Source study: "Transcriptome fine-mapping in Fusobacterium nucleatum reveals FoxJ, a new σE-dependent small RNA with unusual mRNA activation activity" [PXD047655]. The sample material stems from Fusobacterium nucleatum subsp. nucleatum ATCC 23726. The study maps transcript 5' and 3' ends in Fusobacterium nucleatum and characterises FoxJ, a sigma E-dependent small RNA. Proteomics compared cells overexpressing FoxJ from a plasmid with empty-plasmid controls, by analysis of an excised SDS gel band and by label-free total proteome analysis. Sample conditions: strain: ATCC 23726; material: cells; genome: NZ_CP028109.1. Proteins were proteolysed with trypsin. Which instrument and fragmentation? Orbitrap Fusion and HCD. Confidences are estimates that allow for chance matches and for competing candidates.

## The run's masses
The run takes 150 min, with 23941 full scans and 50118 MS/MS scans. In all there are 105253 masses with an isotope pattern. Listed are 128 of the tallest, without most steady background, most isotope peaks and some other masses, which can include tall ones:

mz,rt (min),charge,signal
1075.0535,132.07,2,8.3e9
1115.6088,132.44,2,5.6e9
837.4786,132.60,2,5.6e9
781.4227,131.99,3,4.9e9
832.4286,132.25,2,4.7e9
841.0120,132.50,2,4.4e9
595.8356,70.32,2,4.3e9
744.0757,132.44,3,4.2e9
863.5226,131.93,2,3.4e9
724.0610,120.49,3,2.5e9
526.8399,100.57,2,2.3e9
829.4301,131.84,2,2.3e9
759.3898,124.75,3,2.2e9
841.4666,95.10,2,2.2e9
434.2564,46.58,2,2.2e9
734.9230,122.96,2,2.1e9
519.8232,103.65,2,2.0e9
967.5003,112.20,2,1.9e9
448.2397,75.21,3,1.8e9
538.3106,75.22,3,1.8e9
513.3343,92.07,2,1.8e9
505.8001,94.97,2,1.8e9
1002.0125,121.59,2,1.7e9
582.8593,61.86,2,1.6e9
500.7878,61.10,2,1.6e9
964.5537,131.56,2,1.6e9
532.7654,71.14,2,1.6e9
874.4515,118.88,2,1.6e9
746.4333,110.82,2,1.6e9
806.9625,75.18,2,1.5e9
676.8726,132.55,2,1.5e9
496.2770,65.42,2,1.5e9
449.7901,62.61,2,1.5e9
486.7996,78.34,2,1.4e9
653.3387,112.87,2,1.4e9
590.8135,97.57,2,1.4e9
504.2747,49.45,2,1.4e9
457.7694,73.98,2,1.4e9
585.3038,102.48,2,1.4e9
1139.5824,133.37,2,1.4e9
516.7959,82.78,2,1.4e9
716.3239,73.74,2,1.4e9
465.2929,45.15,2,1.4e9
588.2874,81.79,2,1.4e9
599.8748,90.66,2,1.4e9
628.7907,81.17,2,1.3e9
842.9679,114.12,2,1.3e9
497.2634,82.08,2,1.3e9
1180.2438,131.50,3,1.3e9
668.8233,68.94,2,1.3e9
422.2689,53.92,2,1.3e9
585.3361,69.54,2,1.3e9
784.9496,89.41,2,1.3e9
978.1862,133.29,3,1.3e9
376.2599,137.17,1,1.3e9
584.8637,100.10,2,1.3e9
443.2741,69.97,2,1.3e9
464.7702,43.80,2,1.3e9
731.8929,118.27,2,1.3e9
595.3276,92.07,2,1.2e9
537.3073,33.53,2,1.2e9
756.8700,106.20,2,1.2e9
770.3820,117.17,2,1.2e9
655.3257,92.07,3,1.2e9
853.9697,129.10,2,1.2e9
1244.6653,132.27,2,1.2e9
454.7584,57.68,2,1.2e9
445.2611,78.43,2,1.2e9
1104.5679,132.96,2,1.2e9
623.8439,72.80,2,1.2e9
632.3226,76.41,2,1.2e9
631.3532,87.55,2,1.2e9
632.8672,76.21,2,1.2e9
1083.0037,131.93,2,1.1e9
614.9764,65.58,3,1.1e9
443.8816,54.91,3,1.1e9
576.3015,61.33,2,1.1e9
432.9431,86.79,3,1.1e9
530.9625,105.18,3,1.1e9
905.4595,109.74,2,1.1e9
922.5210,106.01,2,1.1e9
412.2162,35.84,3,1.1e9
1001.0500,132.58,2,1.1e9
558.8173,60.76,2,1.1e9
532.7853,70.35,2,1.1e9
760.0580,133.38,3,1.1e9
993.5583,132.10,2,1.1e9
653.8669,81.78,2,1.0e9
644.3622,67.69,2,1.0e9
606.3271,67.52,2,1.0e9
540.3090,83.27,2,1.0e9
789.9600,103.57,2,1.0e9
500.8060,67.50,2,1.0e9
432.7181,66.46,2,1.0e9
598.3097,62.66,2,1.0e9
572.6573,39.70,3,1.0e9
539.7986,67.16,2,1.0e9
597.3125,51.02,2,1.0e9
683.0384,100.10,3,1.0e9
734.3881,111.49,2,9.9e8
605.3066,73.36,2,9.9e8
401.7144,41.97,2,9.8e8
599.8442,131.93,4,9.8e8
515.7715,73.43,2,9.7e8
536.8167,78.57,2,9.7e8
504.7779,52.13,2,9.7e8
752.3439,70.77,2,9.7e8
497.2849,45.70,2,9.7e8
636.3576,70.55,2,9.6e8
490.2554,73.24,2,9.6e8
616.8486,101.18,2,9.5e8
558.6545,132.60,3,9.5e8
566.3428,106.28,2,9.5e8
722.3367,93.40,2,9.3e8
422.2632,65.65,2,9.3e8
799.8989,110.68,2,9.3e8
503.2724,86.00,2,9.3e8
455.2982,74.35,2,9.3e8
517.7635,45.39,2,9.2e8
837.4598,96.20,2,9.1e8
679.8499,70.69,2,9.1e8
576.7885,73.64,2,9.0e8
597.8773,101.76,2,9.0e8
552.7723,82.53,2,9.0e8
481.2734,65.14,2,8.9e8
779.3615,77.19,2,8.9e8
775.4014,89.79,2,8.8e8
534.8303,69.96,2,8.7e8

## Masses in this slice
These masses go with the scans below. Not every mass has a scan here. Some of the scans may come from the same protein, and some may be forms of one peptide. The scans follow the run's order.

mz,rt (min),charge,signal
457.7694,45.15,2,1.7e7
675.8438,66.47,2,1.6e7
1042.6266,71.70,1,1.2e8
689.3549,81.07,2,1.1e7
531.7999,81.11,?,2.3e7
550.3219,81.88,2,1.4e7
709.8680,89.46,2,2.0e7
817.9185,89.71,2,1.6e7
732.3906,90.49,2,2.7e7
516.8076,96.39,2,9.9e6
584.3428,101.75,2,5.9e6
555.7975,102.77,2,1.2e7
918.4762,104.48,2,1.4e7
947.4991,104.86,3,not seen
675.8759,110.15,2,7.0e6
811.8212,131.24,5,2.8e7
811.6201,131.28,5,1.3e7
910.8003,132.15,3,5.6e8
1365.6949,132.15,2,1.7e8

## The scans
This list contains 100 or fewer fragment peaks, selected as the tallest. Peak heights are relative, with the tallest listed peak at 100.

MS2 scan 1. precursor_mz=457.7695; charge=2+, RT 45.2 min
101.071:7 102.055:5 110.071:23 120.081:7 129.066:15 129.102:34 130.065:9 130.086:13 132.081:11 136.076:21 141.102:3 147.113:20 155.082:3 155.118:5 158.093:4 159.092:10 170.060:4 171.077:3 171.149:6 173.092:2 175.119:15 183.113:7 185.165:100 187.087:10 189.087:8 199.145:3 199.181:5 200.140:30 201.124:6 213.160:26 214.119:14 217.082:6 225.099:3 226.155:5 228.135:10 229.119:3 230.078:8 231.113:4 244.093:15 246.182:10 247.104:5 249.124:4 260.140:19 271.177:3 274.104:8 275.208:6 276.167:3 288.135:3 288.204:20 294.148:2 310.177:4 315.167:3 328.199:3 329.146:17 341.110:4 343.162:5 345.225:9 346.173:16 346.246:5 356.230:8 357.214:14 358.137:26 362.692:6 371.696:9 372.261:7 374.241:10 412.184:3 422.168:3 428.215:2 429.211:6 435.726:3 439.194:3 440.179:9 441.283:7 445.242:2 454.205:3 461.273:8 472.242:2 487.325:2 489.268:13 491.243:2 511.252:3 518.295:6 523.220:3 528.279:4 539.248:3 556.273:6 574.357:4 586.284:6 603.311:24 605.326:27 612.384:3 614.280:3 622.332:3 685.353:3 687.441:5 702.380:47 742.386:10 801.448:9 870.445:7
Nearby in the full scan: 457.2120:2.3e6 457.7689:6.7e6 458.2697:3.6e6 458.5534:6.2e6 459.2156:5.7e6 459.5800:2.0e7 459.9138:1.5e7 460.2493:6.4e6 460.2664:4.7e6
Explained peaks: 147.113 [y1 +K]; 246.182 [y2 +V]; 374.241 [y3 +Q]; 489.268 [y4 +N(+0.98)]; 603.311 [y5 +N]; 702.380 [y6 +V]; 801.448 [y7 +V]; 213.160 [b2 +LV]; 129.102 [y1-H2O]; 130.086 [y1-NH3]; 356.230 [y3-H2O]; 357.214 [y3-NH3]; 472.242 [y4-NH3]; 586.284 [y5-NH3]; 685.353 [y6-NH3]; 185.165 [a2]; 329.146 [VNN(+0.98) internal]; 343.162 [N(+0.98)QV internal]; 358.137 [NN(+0.98)Q internal]; 428.215 [VVNN(+0.98) internal]; 101.071 [immonium Q]
Sequence: LVVNN(+0.98)QVK
Confidence: 0.99
Alternative assignments: none found
Protein: 3-oxoacid CoA-transferase, A subunit (ctfA, D5RCS0)

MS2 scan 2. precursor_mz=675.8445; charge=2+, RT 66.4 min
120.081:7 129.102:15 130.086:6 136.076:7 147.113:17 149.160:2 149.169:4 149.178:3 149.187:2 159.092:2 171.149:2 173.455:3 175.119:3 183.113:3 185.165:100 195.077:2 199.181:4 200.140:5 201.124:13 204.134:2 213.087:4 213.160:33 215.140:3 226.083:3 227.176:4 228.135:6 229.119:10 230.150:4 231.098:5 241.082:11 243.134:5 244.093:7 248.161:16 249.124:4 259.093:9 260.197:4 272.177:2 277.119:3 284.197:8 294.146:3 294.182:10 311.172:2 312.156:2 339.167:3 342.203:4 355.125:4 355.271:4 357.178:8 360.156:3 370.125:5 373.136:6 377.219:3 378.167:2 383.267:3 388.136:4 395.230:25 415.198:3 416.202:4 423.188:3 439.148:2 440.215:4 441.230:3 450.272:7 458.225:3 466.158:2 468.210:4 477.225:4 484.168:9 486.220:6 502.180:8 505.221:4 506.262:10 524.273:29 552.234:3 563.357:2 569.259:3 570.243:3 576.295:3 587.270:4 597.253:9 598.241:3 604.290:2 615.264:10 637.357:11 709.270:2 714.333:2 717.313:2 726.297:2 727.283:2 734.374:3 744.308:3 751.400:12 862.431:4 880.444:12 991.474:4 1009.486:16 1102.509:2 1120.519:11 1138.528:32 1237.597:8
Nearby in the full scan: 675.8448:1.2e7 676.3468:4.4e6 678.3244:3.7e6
Explained peaks: 147.113 [y1 +K]; 248.161 [y2 +T]; 395.230 [y3 +F]; 524.273 [y4 +E]; 637.357 [y5 +I]; 751.400 [y6 +N]; 880.444 [y7 +E]; 1009.486 [y8 +E]; 1138.528 [y9 +E]; 1237.597 [y10 +V]; 213.160 [b2 +IV]; 342.203 [b3 +E]; 714.333 [b6 +EEN]; 129.102 [y1-H2O]; 130.086 [y1-NH3]; 230.150 [y2-H2O]; 377.219 [y3-H2O]; 506.262 [y4-H2O]; 734.374 [y6-NH3]; 862.431 [y7-H2O]; 991.474 [y8-H2O]; 1120.519 [y9-H2O]; 185.165 [a2]; 200.140 [NI-CO internal]; 201.124 [VE-CO internal]; 215.140 [IE-CO internal]; 226.083 [EN-H2O internal]; 228.135 [NI internal]; 229.119 [VE internal]; 231.098 [EE-CO internal]; 241.082 [EE-H2O internal]; 243.134 [IE internal]; 244.093 [EN internal]; 249.124 [FT internal]; 259.093 [EE internal]; 277.119 [EF internal]; 339.167 [ENI-H2O internal]; 355.125 [EEN-H2O internal]; 357.178 [ENI internal]; 360.156 [EFT-H2O internal]; 370.125 [EEE-H2O internal]; 373.136 [EEN internal]; 378.167 [EFT internal]; 388.136 [EEE internal]; 486.220 [EENI internal]; 502.180 [EEEN internal]; 120.081 [immonium F]
Sequence: IVEEENIEFTK
Confidence: 0.99
Alternative assignments: none found
Protein: DNA polymerase I (polA, D5RBN6)

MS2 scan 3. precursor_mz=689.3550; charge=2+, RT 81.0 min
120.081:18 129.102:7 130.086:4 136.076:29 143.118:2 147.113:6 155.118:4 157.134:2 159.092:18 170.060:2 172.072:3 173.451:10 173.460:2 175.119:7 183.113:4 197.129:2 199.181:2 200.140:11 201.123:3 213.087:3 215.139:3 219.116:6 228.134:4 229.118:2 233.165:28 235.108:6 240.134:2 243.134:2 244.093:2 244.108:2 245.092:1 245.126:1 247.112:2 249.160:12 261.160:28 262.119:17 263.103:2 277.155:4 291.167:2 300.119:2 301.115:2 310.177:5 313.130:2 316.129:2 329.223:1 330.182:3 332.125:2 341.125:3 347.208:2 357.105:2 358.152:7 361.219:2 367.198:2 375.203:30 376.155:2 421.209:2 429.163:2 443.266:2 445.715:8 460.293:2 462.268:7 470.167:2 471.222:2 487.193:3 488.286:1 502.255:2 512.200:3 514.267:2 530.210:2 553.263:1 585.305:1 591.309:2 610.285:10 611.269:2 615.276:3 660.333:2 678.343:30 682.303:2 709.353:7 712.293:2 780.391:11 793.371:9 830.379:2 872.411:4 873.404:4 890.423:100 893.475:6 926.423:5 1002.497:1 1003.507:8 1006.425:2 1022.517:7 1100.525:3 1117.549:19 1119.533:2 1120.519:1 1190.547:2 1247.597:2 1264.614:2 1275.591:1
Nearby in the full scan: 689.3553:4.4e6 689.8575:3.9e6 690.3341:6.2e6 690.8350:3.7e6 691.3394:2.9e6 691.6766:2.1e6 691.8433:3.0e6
Explained peaks: 175.119 [y1 +R]; 361.219 [y3 +VS]; 462.268 [y4 +T]; 591.309 [y5 +E]; 678.343 [y6 +S]; 793.371 [y7 +D]; 890.423 [y8 +P]; 445.715 [y8²⁺]; 1003.507 [y9 +L]; 502.255 [y9²⁺]; 1117.549 [y10 +N]; 1264.614 [y11 +F]; 261.160 [b2 +IF]; 375.203 [b3 +N]; 488.286 [b4 +L]; 245.126 [y2-NH3]; 660.333 [y6-H2O]; 872.411 [y8-H2O]; 873.404 [y8-NH3]; 1100.525 [y10-NH3]; 1247.597 [y11-NH3]; 233.165 [a2]; 347.208 [a3]; 460.293 [a4]; 183.113 [TV-H2O internal]; 200.140 [NL-CO internal]; 201.123 [TV internal]; 213.087 [PD internal]; 228.134 [NL internal]; 262.119 [FN internal]; 300.119 [PDS internal]; 429.163 [PDSE internal]; 530.210 [PDSET internal]; 120.081 [immonium F]
Sequence: IFNLPDSETVSR
Confidence: 0.99
Alternative assignments: none found
Protein: DNA polymerase I (polA, D5RBN6)

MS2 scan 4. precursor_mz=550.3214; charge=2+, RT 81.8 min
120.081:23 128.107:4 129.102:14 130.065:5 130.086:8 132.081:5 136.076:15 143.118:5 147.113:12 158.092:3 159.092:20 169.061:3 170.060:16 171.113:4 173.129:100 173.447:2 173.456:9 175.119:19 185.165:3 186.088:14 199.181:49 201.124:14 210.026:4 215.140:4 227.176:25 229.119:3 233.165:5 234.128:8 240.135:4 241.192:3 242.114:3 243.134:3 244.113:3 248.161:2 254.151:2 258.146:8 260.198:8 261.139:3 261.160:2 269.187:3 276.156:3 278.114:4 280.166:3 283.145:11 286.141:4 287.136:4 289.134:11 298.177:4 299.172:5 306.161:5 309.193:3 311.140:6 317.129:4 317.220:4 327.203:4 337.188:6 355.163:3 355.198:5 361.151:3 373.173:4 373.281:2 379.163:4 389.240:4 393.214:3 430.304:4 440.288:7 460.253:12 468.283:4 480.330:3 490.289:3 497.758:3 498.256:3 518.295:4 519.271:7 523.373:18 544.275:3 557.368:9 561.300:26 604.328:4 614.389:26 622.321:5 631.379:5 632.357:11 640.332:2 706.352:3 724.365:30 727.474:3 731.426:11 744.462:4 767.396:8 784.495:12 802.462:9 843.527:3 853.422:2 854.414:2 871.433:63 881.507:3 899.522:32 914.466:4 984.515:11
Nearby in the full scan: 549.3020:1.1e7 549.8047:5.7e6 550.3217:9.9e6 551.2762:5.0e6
Explained peaks: 147.113 [y1 +K]; 260.198 [y2 +I]; 373.281 [y3 +L]; 557.368 [y5 +PS]; 614.389 [y6 +G]; 727.474 [y7 +I]; 784.495 [y8 +G]; 899.522 [y9 +D]; 201.124 [b2 +SI]; 373.173 [b4 +DG]; 640.332 [b7 +IGP]; 129.102 [y1-H2O]; 130.086 [y1-NH3]; 881.507 [y9-H2O]; 355.163 [b4-H2O]; 622.321 [b7-H2O]; 173.129 [a2]; 242.114 [GPS internal]; 280.166 [PSL-H2O internal]; 286.141 [IDG internal]; 298.177 [PSL internal]; 355.198 [IGPS internal]
Sequence: SIDGIGPSLIK
Confidence: 0.99
Alternative assignments: none found
Protein: DNA polymerase I (polA, D5RBN6)
Likely co-fragmented peptide: ANIAVIIAC(+57.02)R (2+), giving 175.119 [y1]; 186.088 [b2]; 299.172 [b3]; 519.271 [y4]; 632.357 [y5]; 731.426 [y6]; 802.462 [y7]

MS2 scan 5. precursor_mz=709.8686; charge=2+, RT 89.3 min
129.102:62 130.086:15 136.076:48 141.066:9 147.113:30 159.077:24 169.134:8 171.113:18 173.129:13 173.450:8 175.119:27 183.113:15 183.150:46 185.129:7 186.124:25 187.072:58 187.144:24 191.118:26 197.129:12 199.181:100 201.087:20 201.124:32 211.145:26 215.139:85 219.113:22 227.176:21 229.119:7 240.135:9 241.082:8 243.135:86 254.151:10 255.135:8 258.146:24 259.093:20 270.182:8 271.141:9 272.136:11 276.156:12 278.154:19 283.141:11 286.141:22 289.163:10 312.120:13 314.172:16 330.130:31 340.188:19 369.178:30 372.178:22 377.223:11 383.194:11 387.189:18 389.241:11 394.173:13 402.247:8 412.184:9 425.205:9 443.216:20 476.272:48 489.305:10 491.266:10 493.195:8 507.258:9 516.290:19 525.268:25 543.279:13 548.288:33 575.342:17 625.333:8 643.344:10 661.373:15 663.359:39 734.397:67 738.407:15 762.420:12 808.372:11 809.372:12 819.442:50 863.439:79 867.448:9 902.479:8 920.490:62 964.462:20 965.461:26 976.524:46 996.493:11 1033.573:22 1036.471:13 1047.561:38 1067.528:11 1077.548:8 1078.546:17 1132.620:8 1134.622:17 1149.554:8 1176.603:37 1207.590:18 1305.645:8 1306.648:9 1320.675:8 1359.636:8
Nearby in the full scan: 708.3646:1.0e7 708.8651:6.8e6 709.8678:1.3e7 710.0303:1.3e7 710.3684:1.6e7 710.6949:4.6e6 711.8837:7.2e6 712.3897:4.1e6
Explained peaks: 175.119 [y1 +R]; 289.163 [y2 +N]; 402.247 [y3 +I]; 516.290 [y4 +N]; 663.359 [y5 +F]; 734.397 [y6 +A]; 863.439 [y7 +E]; 976.524 [y8 +L]; 1047.561 [y9 +A]; 1176.603 [y10 +E]; 1305.645 [y11 +E]; 243.135 [b2 +IE]; 372.178 [b3 +E]; 443.216 [b4 +A]; 272.136 [y2-NH3]; 425.205 [b4-H2O]; 215.139 [a2]; 312.120 [EEA-H2O internal]; 314.172 [EAL internal]; 330.130 [EEA internal]; 1306.648 [y11+i]
Sequence: IEEALEAFNINR
Confidence: 0.99
Alternative assignments: none found
Protein: DNA polymerase I (polA, D5RBN6)
Likely co-fragmented peptide: GEVTLTGTLGNVMK (2+), giving 147.113 [y1]; 187.072 [b2]; 278.154 [y2]; 286.141 [b3]; 377.223 [y3]; 387.189 [b4]; 491.266 [y4]; 548.288 [y5]; 661.373 [y6]; 762.420 [y7]; 819.442 [y8]; 920.490 [y9]; 1033.573 [y10]; 1134.622 [y11]

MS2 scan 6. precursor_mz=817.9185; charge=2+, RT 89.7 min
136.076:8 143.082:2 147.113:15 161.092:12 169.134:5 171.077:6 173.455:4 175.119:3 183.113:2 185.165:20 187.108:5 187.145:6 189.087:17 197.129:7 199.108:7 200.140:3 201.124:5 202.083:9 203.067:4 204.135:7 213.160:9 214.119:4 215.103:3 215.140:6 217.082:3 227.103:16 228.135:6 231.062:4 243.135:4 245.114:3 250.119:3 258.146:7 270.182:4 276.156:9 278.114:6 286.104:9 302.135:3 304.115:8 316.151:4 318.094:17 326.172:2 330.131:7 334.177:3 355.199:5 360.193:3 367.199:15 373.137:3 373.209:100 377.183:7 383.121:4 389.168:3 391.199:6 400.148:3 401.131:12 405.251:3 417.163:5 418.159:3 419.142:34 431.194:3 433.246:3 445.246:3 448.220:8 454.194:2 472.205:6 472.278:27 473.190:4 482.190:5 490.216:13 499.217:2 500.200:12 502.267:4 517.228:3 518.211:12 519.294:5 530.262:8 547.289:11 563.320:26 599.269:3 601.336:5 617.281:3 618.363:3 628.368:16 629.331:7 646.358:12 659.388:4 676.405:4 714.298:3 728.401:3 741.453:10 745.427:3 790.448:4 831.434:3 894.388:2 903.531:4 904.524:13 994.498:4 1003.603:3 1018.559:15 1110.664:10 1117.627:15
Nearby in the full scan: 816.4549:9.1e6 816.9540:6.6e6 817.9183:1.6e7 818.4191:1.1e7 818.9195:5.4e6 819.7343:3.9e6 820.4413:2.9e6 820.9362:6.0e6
Explained peaks: 147.113 [y1 +K]; 276.156 [y2 +E]; 373.209 [y3 +P]; 472.278 [y4 +V]; 628.368 [y6 +GV]; 741.453 [y7 +L]; 904.524 [y8 +Y]; 1018.559 [y9 +N]; 1117.627 [y10 +V]; 189.087 [b2 +TS]; 304.115 [b3 +D]; 419.142 [b4 +D]; 518.211 [b5 +V]; 617.281 [b6 +V]; 894.388 [b8 +NY]; 258.146 [y2-H2O]; 355.199 [y3-H2O]; 171.077 [b2-H2O]; 286.104 [b3-H2O]; 401.131 [b4-H2O]; 500.200 [b5-H2O]; 599.269 [b6-H2O]; 714.298 [b7-NH3]; 161.092 [a2]; 490.216 [a5]; 169.134 [VP-CO internal]; 187.108 [DV-CO internal]; 197.129 [VP internal]; 199.108 [PE-CO internal]; 203.067 [SD internal]; 214.119 [VN internal]; 215.103 [DV internal]; 227.103 [PE internal]; 231.062 [DD internal]; 250.119 [NY-CO internal]; 270.182 [LGV internal]; 278.114 [NY internal]; 318.094 [SDD internal]; 326.172 [VPE internal]; 330.131 [DDV internal]; 334.177 [YLG internal]; 377.183 [VNY internal]; 391.199 [NYL internal]; 417.163 [SDDV internal]; 433.246 [YLGV internal]; 448.220 [NYLG internal]; 136.076 [immonium Y]
Sequence: TSDDVVNYLGVVPEK
Confidence: 0.99
Alternative assignments: none found
Protein: DNA polymerase I (polA, D5RBN6)
Likely co-fragmented peptide: IVSNSEVLNLPVYGK (2+), giving 204.135 [y2]; 213.160 [b2]; 367.199 [y3]; 563.320 [y5]; 676.405 [y6]; 790.448 [y7]; 903.531 [y8]

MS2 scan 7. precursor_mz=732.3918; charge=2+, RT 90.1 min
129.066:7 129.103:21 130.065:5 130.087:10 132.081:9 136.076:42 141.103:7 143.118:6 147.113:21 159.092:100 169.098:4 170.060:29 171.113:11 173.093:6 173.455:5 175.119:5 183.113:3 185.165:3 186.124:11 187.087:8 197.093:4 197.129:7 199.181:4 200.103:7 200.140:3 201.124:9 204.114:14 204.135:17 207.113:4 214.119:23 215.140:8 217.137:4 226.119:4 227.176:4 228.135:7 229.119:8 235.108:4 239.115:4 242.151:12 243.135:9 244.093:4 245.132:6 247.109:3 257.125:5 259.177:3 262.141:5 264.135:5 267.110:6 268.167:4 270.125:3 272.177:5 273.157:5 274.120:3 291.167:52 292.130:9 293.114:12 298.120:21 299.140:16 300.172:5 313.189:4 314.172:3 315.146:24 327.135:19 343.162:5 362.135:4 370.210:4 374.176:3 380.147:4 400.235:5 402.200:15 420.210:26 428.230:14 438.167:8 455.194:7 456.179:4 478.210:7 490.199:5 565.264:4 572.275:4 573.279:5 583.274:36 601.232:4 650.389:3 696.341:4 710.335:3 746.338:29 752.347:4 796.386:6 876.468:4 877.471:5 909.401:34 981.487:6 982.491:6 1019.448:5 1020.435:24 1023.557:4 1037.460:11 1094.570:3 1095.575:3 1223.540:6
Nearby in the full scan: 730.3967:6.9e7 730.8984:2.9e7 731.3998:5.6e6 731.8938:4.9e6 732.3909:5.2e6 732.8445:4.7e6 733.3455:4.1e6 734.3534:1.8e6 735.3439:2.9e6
Explained peaks: 147.113 [y1 +K]; 796.386 [y7]; 214.119 [b2 +VN]; 313.189 [b3 +V]; 129.103 [y1-H2O]; 130.087 [y1-NH3]; 197.093 [b2-NH3]; 650.389 [b6-H2O]; 186.124 [a2]
Sequence: VNVELITAQDFSK
Confidence: 0.90
Alternative assignments: none found
Protein: DNA polymerase I (polA, D5RBN6)

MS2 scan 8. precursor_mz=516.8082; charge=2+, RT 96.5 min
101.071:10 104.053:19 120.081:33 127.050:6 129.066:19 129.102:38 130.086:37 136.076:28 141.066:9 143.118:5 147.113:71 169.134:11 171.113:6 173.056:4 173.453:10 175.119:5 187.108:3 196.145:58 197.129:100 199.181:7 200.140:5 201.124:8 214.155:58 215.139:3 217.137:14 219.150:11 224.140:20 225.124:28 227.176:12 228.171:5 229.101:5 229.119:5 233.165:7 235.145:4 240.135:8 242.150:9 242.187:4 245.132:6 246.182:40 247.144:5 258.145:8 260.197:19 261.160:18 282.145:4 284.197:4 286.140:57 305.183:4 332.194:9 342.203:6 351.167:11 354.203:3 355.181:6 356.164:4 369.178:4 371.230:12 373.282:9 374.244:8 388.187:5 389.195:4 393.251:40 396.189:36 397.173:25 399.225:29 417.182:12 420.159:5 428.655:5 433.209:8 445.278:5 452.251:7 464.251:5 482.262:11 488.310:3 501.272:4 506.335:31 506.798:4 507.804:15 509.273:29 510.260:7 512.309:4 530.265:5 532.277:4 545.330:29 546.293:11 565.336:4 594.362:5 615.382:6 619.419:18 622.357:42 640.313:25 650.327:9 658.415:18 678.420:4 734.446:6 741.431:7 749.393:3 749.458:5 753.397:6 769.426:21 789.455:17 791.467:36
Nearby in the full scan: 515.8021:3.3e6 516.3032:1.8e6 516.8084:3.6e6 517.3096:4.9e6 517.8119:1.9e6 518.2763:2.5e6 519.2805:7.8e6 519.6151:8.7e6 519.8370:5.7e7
Explained peaks: 147.113 [y1 +K]; 246.182 [y2 +V]; 393.251 [y3 +F]; 506.335 [y4 +L]; 619.419 [y5 +I]; 734.446 [y6 +D]; 791.467 [y7 +G]; 242.150 [b2 +QL]; 129.102 [y1-H2O]; 130.086 [y1-NH3]; 228.171 [y2-H2O]; 224.140 [b2-H2O]; 225.124 [b2-NH3]; 282.145 [b3-NH3]; 396.189 [b4-H2O]; 397.173 [b4-NH3]; 509.273 [b5-H2O]; 510.260 [b5-NH3]; 622.357 [b6-H2O]; 769.426 [b7-H2O]; 101.071 [a1]; 214.155 [a2]; 507.804 [p-H2O²⁺]; 143.118 [LG-CO internal]; 171.113 [LG internal]; 173.056 [GD internal]; 199.181 [IL-CO internal]; 201.124 [DI-CO internal]; 219.150 [FV-CO internal]; 227.176 [IL internal]; 229.119 [DI internal]; 233.165 [LF-CO internal]; 247.144 [FV internal]; 261.160 [LF internal]; 286.140 [LGD internal]; 342.203 [DIL internal]; 374.244 [ILF internal]; 399.225 [LGDI internal]; 120.081 [immonium F]
Sequence: QLGDILFVK
Confidence: 0.99
Alternative assignments: none found
Protein: DNA polymerase I (polA, D5RBN6)

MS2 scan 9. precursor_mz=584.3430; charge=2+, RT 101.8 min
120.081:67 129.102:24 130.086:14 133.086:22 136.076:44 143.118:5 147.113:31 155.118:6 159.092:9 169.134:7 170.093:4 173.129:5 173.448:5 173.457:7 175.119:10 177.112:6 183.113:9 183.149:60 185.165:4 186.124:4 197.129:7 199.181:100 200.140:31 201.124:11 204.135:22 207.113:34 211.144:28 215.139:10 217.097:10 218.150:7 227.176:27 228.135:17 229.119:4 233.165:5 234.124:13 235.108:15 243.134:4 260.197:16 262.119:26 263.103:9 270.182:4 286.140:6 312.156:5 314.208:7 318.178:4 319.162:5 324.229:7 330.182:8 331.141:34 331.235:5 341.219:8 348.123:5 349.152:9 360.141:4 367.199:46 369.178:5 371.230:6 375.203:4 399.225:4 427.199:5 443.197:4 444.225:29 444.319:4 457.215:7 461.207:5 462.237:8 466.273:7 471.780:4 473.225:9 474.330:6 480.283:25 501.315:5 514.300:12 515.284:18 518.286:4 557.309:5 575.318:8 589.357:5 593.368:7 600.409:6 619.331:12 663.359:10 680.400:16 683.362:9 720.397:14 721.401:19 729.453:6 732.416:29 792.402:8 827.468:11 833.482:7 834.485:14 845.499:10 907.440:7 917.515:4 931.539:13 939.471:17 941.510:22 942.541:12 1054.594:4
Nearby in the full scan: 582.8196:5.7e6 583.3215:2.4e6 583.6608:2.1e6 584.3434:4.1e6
Explained peaks: 147.113 [y1 +K]; 204.135 [y2 +G]; 367.199 [y3 +Y]; 480.283 [y4 +I]; 593.368 [y5 +I]; 680.400 [y6 +S]; 827.468 [y7 +F]; 941.510 [y8 +N]; 1054.594 [y9 +I]; 227.176 [b2 +II]; 341.219 [b3 +N]; 575.318 [b5 +FS]; 129.102 [y1-H2O]; 130.086 [y1-NH3]; 186.124 [y2-H2O]; 557.309 [b5-H2O]; 199.181 [a2]; 314.208 [SII internal]; 331.141 [NFS-H2O internal]; 349.152 [NFS internal]; 375.203 [INF internal]; 462.237 [INFS internal]; 120.081 [immonium F]; 136.076 [immonium Y]
Sequence: IINFSIIYGK
Confidence: 0.99
Alternative assignments: none found
Protein: DNA polymerase I (polA, D5RBN6)

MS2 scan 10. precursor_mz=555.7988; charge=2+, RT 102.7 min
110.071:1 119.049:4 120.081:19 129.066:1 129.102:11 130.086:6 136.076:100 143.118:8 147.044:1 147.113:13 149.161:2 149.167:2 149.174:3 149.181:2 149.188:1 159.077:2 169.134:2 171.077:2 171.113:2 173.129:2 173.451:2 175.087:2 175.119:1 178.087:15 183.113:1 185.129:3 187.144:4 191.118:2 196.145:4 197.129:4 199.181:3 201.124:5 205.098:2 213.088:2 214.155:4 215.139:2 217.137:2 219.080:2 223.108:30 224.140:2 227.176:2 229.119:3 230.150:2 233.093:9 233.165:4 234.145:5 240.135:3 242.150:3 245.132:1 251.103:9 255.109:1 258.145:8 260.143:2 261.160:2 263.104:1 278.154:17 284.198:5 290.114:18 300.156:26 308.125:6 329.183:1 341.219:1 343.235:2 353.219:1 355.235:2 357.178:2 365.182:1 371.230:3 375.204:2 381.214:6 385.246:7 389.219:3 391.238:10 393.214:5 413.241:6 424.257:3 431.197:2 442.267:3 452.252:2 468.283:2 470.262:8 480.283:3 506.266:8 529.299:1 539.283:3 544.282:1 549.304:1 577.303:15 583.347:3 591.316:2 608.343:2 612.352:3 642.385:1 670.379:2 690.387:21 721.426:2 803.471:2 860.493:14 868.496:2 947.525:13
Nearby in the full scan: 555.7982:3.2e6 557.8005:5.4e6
Explained peaks: 147.113 [y1 +K]; 278.154 [y2 +M]; 391.238 [y3 +I]; 506.266 [y4 +D]; 577.303 [y5 +A]; 690.387 [y6 +L]; 803.471 [y7 +I]; 860.493 [y8 +G]; 947.525 [y9 +S]; 251.103 [b2 +YS]; 308.125 [b3 +G]; 129.102 [y1-H2O]; 130.086 [y1-NH3]; 260.143 [y2-H2O]; 233.093 [b2-H2O]; 290.114 [b3-H2O]; 223.108 [a2]; 143.118 [GI-CO internal]; 171.113 [GI internal]; 185.129 [LA internal]; 199.181 [IL-CO internal]; 201.124 [DI-CO internal]; 217.137 [IM-CO internal]; 227.176 [IL internal]; 229.119 [DI internal]; 240.135 [SGI-H2O internal]; 245.132 [IM internal]; 258.145 [SGI internal]; 284.198 [GIL internal]; 300.156 [LAD internal]; 355.235 [GILA internal]; 371.230 [SGIL internal]; 413.241 [ILAD internal]; 431.197 [ADIM internal]; 136.076 [immonium Y]
Sequence: YSGILADIMK
Confidence: 0.99
Alternative assignments: none found
Protein: DNA polymerase I (polA, D5RBN6)
Likely co-fragmented peptide: QLFLQVFSK (2+), giving 234.145 [y2]; 242.150 [b2]; 381.214 [y3]; 389.219 [b3]; 480.283 [y4]; 608.343 [y5]; 721.426 [y6]; 868.496 [y7]

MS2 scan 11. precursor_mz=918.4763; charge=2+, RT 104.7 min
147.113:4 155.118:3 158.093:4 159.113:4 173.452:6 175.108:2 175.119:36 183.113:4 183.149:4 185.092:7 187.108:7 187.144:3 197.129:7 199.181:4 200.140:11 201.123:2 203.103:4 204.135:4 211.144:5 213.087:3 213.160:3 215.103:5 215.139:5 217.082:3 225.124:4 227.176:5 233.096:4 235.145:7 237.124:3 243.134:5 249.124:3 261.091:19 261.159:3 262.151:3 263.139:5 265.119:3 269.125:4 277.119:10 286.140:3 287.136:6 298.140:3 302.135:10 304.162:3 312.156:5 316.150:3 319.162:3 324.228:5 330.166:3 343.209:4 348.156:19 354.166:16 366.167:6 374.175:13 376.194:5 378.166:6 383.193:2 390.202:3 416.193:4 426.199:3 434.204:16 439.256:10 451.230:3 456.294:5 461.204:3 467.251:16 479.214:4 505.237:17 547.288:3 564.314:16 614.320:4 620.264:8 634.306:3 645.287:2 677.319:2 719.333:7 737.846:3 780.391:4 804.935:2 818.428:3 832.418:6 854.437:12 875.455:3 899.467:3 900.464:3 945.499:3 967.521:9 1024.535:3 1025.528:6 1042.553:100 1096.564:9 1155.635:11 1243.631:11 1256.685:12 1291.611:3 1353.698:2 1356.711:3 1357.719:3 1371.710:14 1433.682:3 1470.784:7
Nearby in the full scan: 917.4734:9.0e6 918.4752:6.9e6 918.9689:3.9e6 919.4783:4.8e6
Explained peaks: 175.119 [y1 +R]; 262.151 [y2 +S]; 376.194 [y3 +N]; 505.237 [y4 +E]; 620.264 [y5 +D]; 719.333 [y6 +V]; 832.418 [y7 +L]; 945.499 [y8 +L]; 1042.553 [y9 +P]; 1155.635 [y10 +L]; 1256.685 [y11 +T]; 1371.710 [y12 +D]; 1470.784 [y13 +V]; 203.103 [b2 +TT]; 366.167 [b3 +Y]; 158.093 [y1-NH3]; 1024.535 [y9-H2O]; 1025.528 [y9-NH3]; 1353.698 [y12-H2O]; 185.092 [b2-H2O]; 348.156 [b3-H2O]; 175.108 [a2]; 183.149 [LP-CO internal]; 187.108 [VD-CO internal]; 187.144 [TL-CO internal]; 197.129 [TL-H2O internal]; 199.181 [LL-CO internal]; 211.144 [LP internal]; 213.160 [LV internal]; 215.103 [VD internal]; 215.139 [TL internal]; 217.082 [DT internal]; 227.176 [LL internal]; 235.145 [YV-CO internal]; 237.124 [TY-CO internal]; 263.139 [YV internal]; 265.119 [TY internal]; 298.140 [VDT-H2O internal]; 312.156 [DTL-H2O internal]; 316.150 [VDT internal]; 324.228 [LPL internal]; 330.166 [DTL internal]; 378.166 [YVD internal]; 479.214 [TYVD internal]
Sequence: TTYVDTLPLLVDENSR
Confidence: 0.99
Alternative assignments: none found
Protein: DNA polymerase I (polA, D5RBN6)

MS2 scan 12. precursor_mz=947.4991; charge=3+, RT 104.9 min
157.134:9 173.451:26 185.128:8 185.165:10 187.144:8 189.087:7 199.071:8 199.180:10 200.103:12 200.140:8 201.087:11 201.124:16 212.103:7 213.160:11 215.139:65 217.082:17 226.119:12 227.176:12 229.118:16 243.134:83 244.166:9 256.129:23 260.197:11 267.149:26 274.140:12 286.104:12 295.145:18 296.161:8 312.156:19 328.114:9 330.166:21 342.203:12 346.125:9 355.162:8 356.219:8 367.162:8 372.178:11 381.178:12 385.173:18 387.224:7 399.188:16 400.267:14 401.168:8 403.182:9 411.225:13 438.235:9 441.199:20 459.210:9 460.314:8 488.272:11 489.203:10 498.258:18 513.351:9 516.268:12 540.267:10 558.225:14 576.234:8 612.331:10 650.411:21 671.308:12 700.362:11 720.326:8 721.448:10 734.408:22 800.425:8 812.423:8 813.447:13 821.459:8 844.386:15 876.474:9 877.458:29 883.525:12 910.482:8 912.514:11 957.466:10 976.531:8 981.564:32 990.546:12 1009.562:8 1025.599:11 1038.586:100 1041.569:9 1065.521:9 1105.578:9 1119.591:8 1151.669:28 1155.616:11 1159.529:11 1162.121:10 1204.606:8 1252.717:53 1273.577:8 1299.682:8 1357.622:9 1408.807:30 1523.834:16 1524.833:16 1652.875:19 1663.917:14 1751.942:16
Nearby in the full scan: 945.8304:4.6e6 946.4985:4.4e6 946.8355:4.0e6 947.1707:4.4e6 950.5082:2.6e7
Explained peaks: 877.458 [y8]; 990.546 [y9 +I]; 1119.591 [y10 +E]; 1105.578 [y21²⁺]; 612.331 [b11²⁺]; 800.425 [y15-H2O²⁺]
Sequence: TYRIPHIGGVEIGDNVEIGALTTVC(+57.02)R
Confidence: 0.35
Alternative assignments: none found
Protein: Putative UDP-3-O-[3-hydroxymyristoyl] glucosamine N-acyltransferase (lpxD2, D5RFG9), if the peptide is right

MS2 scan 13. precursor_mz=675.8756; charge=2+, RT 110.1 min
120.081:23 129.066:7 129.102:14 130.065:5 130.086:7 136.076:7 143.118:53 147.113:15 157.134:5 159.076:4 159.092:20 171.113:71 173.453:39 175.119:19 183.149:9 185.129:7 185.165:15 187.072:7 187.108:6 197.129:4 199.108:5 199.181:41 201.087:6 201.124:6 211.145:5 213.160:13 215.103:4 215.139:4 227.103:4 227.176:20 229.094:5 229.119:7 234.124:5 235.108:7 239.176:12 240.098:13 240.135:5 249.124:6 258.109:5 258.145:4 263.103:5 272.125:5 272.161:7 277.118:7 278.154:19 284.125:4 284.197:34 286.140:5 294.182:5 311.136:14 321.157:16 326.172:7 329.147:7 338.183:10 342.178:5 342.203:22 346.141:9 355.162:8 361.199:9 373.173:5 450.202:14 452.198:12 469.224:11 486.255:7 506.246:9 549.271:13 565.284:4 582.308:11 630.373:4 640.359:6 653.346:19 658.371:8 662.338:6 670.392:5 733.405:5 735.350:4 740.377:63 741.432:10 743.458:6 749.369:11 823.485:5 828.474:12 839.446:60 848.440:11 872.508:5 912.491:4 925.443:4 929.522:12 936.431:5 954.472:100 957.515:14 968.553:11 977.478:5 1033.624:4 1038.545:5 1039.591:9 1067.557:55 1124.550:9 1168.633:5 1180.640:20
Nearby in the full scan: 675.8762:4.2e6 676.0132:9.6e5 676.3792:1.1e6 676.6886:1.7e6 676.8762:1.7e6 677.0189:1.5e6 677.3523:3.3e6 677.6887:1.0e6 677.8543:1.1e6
Explained peaks: 175.119 [y1 +R]; 338.183 [y2 +Y]; 469.224 [y3 +M]; 582.308 [y4 +I]; 653.346 [y5 +A]; 740.377 [y6 +S]; 839.446 [y7 +V]; 954.472 [y8 +D]; 1067.557 [y9 +L]; 1180.640 [y10 +L]; 640.359 [y11²⁺ +V]; 171.113 [b2 +AV]; 284.197 [b3 +L]; 321.157 [y2-NH3]; 452.198 [y3-NH3]; 565.284 [y4-NH3]; 143.118 [a2]; 157.134 [AI-CO internal]; 159.076 [SA internal]; 185.129 [AI internal]; 185.165 [VL-CO internal]; 187.108 [VS internal]; 199.181 [LL-CO internal]; 201.124 [LD-CO internal]; 213.160 [VL internal]; 215.103 [DV internal]; 227.176 [LL internal]; 229.119 [LD internal]; 240.135 [VSA-H2O internal]; 258.145 [VSA internal]; 272.161 [SAI internal]; 342.203 [LLD internal]; 373.173 [DVSA internal]; 136.076 [immonium Y]
Sequence: AVLLDVSAIMYR
Confidence: 0.99
Alternative assignments: none found
Protein: DNA polymerase I (polA, D5RBN6)

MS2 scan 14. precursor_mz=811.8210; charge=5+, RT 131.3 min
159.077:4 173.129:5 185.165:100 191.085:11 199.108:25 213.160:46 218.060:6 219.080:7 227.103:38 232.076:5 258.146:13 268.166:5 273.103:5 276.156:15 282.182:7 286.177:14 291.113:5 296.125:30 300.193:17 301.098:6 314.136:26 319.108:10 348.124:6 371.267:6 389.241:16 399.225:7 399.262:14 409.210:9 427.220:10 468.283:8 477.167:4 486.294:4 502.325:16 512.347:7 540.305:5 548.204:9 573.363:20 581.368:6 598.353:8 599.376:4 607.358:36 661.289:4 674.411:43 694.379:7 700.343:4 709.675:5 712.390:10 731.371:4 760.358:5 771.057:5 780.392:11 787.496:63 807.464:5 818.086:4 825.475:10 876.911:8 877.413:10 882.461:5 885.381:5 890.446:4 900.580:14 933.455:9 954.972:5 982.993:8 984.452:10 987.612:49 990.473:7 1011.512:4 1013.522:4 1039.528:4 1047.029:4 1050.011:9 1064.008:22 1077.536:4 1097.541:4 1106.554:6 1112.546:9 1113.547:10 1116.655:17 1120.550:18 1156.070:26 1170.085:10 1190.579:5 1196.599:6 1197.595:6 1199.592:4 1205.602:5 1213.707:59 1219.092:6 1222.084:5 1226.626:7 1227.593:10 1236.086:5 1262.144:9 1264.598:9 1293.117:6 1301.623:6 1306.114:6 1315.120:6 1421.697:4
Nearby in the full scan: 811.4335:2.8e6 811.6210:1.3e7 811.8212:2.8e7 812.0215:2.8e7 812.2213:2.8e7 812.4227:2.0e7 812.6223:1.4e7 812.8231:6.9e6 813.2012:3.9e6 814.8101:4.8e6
Explained peaks: 276.156 [y2 +EK]; 389.241 [y3 +I]; 502.325 [y4 +L]; 573.363 [y5 +A]; 674.411 [y6 +T]; 787.496 [y7 +I]; 900.580 [y8 +I]; 987.612 [y9 +S]; 1116.655 [y10 +E]; 1213.707 [y11 +P]; 607.358 [y11²⁺]; 213.160 [b2 +IV]; 300.193 [b3 +S]; 760.358 [b7]; 1097.541 [b10 +ISH]; 1196.599 [b11 +V]; 982.993 [b18²⁺]; 1039.528 [b19²⁺ +I]; 731.371 [b21³⁺ +GG]; 1170.085 [b22²⁺ +F]; 780.392 [b22³⁺]; 1226.626 [b23²⁺ +I]; 818.086 [b23³⁺]; 1262.144 [b24²⁺ +A]; 258.146 [y2-H2O]; 598.353 [y11-H2O²⁺]; 282.182 [b3-H2O]; 185.165 [a2]; 159.077 [GT internal]; 191.085 [SM-CO internal]; 199.108 [TP internal]; 218.060 [C(+57.02)G internal]; 219.080 [SM internal]; 227.103 [PE internal]; 232.076 [AC(+57.02) internal]; 268.166 [ITA-H2O internal]; 286.177 [ITA internal]; 296.125 [PES-H2O internal]; 301.098 [C(+57.02)GT-H2O internal]; 314.136 [PES internal]; 319.108 [C(+57.02)GT internal]; 348.124 [SME internal]; 399.262 [IITA internal]; 427.220 [PESI internal]; 477.167 [SMEE internal]; 540.305 [PESII internal]; 1197.595 [b11+i]
Sequence: IVSMEEAISHVKDGMTVHIGGFIAC(+57.02)GTPESIITALIEK picked at isotope +1
Confidence: 0.99
Alternative assignments: none found
Protein: 3-oxoacid CoA-transferase, A subunit (ctfA, D5RCS0)

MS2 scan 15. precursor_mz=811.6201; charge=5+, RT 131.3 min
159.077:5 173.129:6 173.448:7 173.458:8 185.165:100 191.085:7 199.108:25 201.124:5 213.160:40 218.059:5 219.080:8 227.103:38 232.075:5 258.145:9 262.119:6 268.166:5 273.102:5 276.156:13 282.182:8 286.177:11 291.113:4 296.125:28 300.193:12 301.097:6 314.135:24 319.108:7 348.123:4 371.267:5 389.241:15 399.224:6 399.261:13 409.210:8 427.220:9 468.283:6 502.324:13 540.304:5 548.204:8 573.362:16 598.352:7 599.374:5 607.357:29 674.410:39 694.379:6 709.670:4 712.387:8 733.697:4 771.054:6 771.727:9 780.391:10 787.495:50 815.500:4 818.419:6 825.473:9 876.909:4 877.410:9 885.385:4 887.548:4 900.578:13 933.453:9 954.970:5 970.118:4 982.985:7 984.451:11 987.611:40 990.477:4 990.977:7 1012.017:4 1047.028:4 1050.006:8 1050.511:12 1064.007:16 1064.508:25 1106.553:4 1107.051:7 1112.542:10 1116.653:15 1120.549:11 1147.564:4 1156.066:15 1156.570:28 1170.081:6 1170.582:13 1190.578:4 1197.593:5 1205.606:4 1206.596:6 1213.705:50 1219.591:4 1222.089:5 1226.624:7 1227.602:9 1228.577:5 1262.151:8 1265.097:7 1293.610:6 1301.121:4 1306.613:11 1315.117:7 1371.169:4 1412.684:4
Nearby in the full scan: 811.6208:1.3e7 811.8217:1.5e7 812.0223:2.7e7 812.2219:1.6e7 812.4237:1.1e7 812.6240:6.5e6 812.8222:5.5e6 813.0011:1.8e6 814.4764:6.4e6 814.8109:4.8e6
Explained peaks: 276.156 [y2 +EK]; 389.241 [y3 +I]; 502.324 [y4 +L]; 573.362 [y5 +A]; 674.410 [y6 +T]; 787.495 [y7 +I]; 900.578 [y8 +I]; 987.611 [y9 +S]; 1116.653 [y10 +E]; 1213.705 [y11 +P]; 607.357 [y11²⁺]; 213.160 [b2 +IV]; 300.193 [b3 +S]; 982.985 [b18²⁺]; 1170.081 [b22²⁺]; 780.391 [b22³⁺]; 1226.624 [b23²⁺ +I]; 1262.151 [b24²⁺ +A]; 258.145 [y2-H2O]; 598.352 [y11-H2O²⁺]; 282.182 [b3-H2O]; 1412.684 [b27-NH3²⁺]; 185.165 [a2]; 159.077 [GT internal]; 173.129 [IS-CO internal]; 191.085 [SM-CO internal]; 199.108 [TP internal]; 201.124 [IS internal]; 218.059 [C(+57.02)G internal]; 219.080 [SM internal]; 227.103 [PE internal]; 232.075 [AC(+57.02) internal]; 262.119 [GGF internal]; 268.166 [ITA-H2O internal]; 286.177 [ITA internal]; 296.125 [PES-H2O internal]; 301.097 [C(+57.02)GT-H2O internal]; 314.135 [PES internal]; 319.108 [C(+57.02)GT internal]; 348.123 [SME internal]; 399.261 [IITA internal]; 427.220 [PESI internal]; 540.304 [PESII internal]; 1170.582 [b22²⁺+i]
Sequence: IVSMEEAISHVKDGMTVHIGGFIAC(+57.02)GTPESIITALIEK
Confidence: 0.90
Alternative assignments: none found
Protein: 3-oxoacid CoA-transferase, A subunit (ctfA, D5RCS0)

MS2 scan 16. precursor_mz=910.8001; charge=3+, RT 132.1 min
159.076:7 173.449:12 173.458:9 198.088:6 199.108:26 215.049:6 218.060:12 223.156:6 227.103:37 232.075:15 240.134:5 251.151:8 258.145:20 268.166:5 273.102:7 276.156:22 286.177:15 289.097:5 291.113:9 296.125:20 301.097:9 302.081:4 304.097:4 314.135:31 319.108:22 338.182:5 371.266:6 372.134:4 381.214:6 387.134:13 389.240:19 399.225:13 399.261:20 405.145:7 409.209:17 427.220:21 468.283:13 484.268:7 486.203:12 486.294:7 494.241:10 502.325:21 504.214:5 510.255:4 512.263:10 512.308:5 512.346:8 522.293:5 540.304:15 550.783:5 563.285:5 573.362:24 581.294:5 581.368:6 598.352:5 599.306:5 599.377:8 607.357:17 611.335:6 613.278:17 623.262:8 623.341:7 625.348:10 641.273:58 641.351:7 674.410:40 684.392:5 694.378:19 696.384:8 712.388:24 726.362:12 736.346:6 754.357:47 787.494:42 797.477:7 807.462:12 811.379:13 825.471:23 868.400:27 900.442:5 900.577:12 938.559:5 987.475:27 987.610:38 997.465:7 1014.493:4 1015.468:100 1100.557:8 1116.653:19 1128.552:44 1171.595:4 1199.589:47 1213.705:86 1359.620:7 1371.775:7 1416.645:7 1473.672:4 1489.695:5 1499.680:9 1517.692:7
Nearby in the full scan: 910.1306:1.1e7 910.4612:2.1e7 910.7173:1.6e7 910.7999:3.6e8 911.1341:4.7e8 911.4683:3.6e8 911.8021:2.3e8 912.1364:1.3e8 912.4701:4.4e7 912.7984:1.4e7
Relative to scan 15, the neutral mass is about 1323.69 Da lighter. Shared peaks include that scan's y5, y6, y7, y8, y9, y10, y11 and y11²⁺.
Explained peaks: 276.156 [y2 +EK]; 389.240 [y3 +I]; 502.325 [y4 +L]; 573.362 [y5 +A]; 674.410 [y6 +T]; 787.494 [y7 +I]; 900.577 [y8 +I]; 987.610 [y9 +S]; 1116.653 [y10 +E]; 1213.705 [y11 +P]; 607.357 [y11²⁺]; 1371.775 [y13 +GT]; 304.097 [b3 +DGM]; 405.145 [b4 +T]; 504.214 [b5 +V]; 641.273 [b6 +H]; 754.357 [b7 +I]; 811.379 [b8 +G]; 868.400 [b9 +G]; 1015.468 [b10 +F]; 1128.552 [b11 +I]; 1199.589 [b12 +A]; 1359.620 [b13 +C(+57.02)]; 1416.645 [b14 +G]; 1517.692 [b15 +T]; 258.145 [y2-H2O]; 598.352 [y11-H2O²⁺]; 387.134 [b4-H2O]; 486.203 [b5-H2O]; 623.262 [b6-H2O]; 736.346 [b7-H2O]; 997.465 [b10-H2O]; 1499.680 [b15-H2O]; 613.278 [a6]; 726.362 [a7]; 987.475 [a10]; 1100.557 [a11]; 1171.595 [a12]; 1489.695 [a15]; 159.076 [GT internal]; 199.108 [TP internal]; 218.060 [C(+57.02)G internal]; 223.156 [HI-CO internal]; 227.103 [PE internal]; 232.075 [AC(+57.02) internal]; 251.151 [HI internal]; 268.166 [ITA-H2O internal]; 286.177 [ITA internal]; 289.097 [AC(+57.02)G internal]; 296.125 [PES-H2O internal]; 301.097 [C(+57.02)GT-H2O internal]; 314.135 [PES internal]; 319.108 [C(+57.02)GT internal]; 338.182 [TVH internal]; 399.261 [IITA internal]; 427.220 [PESI internal]; 540.304 [PESII internal]; 641.351 [PESIIT internal]
Sequence: DGMTVHIGGFIAC(+57.02)GTPESIITALIEK
Confidence: 0.99
Alternative assignments: none found
Protein: 3-oxoacid CoA-transferase, A subunit (ctfA, D5RCS0)

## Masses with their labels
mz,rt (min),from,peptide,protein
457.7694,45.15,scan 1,LVVNN(+0.98)QVK,ctfA
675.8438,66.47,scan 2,IVEEENIEFTK,polA
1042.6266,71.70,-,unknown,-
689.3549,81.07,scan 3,IFNLPDSETVSR,polA
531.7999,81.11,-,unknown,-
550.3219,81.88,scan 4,SIDGIGPSLIK,polA
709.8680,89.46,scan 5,IEEALEAFNINR,polA
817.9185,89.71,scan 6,TSDDVVNYLGVVPEK,polA
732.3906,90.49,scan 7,VNVELITAQDFSK,polA
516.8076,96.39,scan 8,QLGDILFVK,polA
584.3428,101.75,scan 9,IINFSIIYGK,polA
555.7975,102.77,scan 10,YSGILADIMK,polA
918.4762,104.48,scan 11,TTYVDTLPLLVDENSR,polA
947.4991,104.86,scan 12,TYRIPHIGGVEIGDNVEIGALTTVC(+57.02)R (only a guess),"lpxD2, if the peptide is right"
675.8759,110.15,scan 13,AVLLDVSAIMYR,polA
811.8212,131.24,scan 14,IVSMEEAISHVKDGMTVHIGGFIAC(+57.02)GTPESIITALIEK picked at isotope +1,ctfA
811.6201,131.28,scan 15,IVSMEEAISHVKDGMTVHIGGFIAC(+57.02)GTPESIITALIEK,ctfA
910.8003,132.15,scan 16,DGMTVHIGGFIAC(+57.02)GTPESIITALIEK,ctfA
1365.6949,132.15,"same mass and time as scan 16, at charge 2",DGMTVHIGGFIAC(+57.02)GTPESIITALIEK,ctfA

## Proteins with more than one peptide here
- Scans 1, 14, 15 and 16: 3 peptides of 3-oxoacid CoA-transferase, A subunit (ctfA, D5RCS0). These scans cover residues 5-42 and 64-71 of its 217 residues.
- Scans 2, 3, 4, 5, 6, 7, 8, 9, 10, 11 and 13: 11 peptides of DNA polymerase I (polA, D5RBN6). These scans cover residues 4-15, 90-101, 163-177, 225-235, 317-327, 468-480, 568-576, 621-636, 723-734, 742-751 and 878-887 of its 911 residues.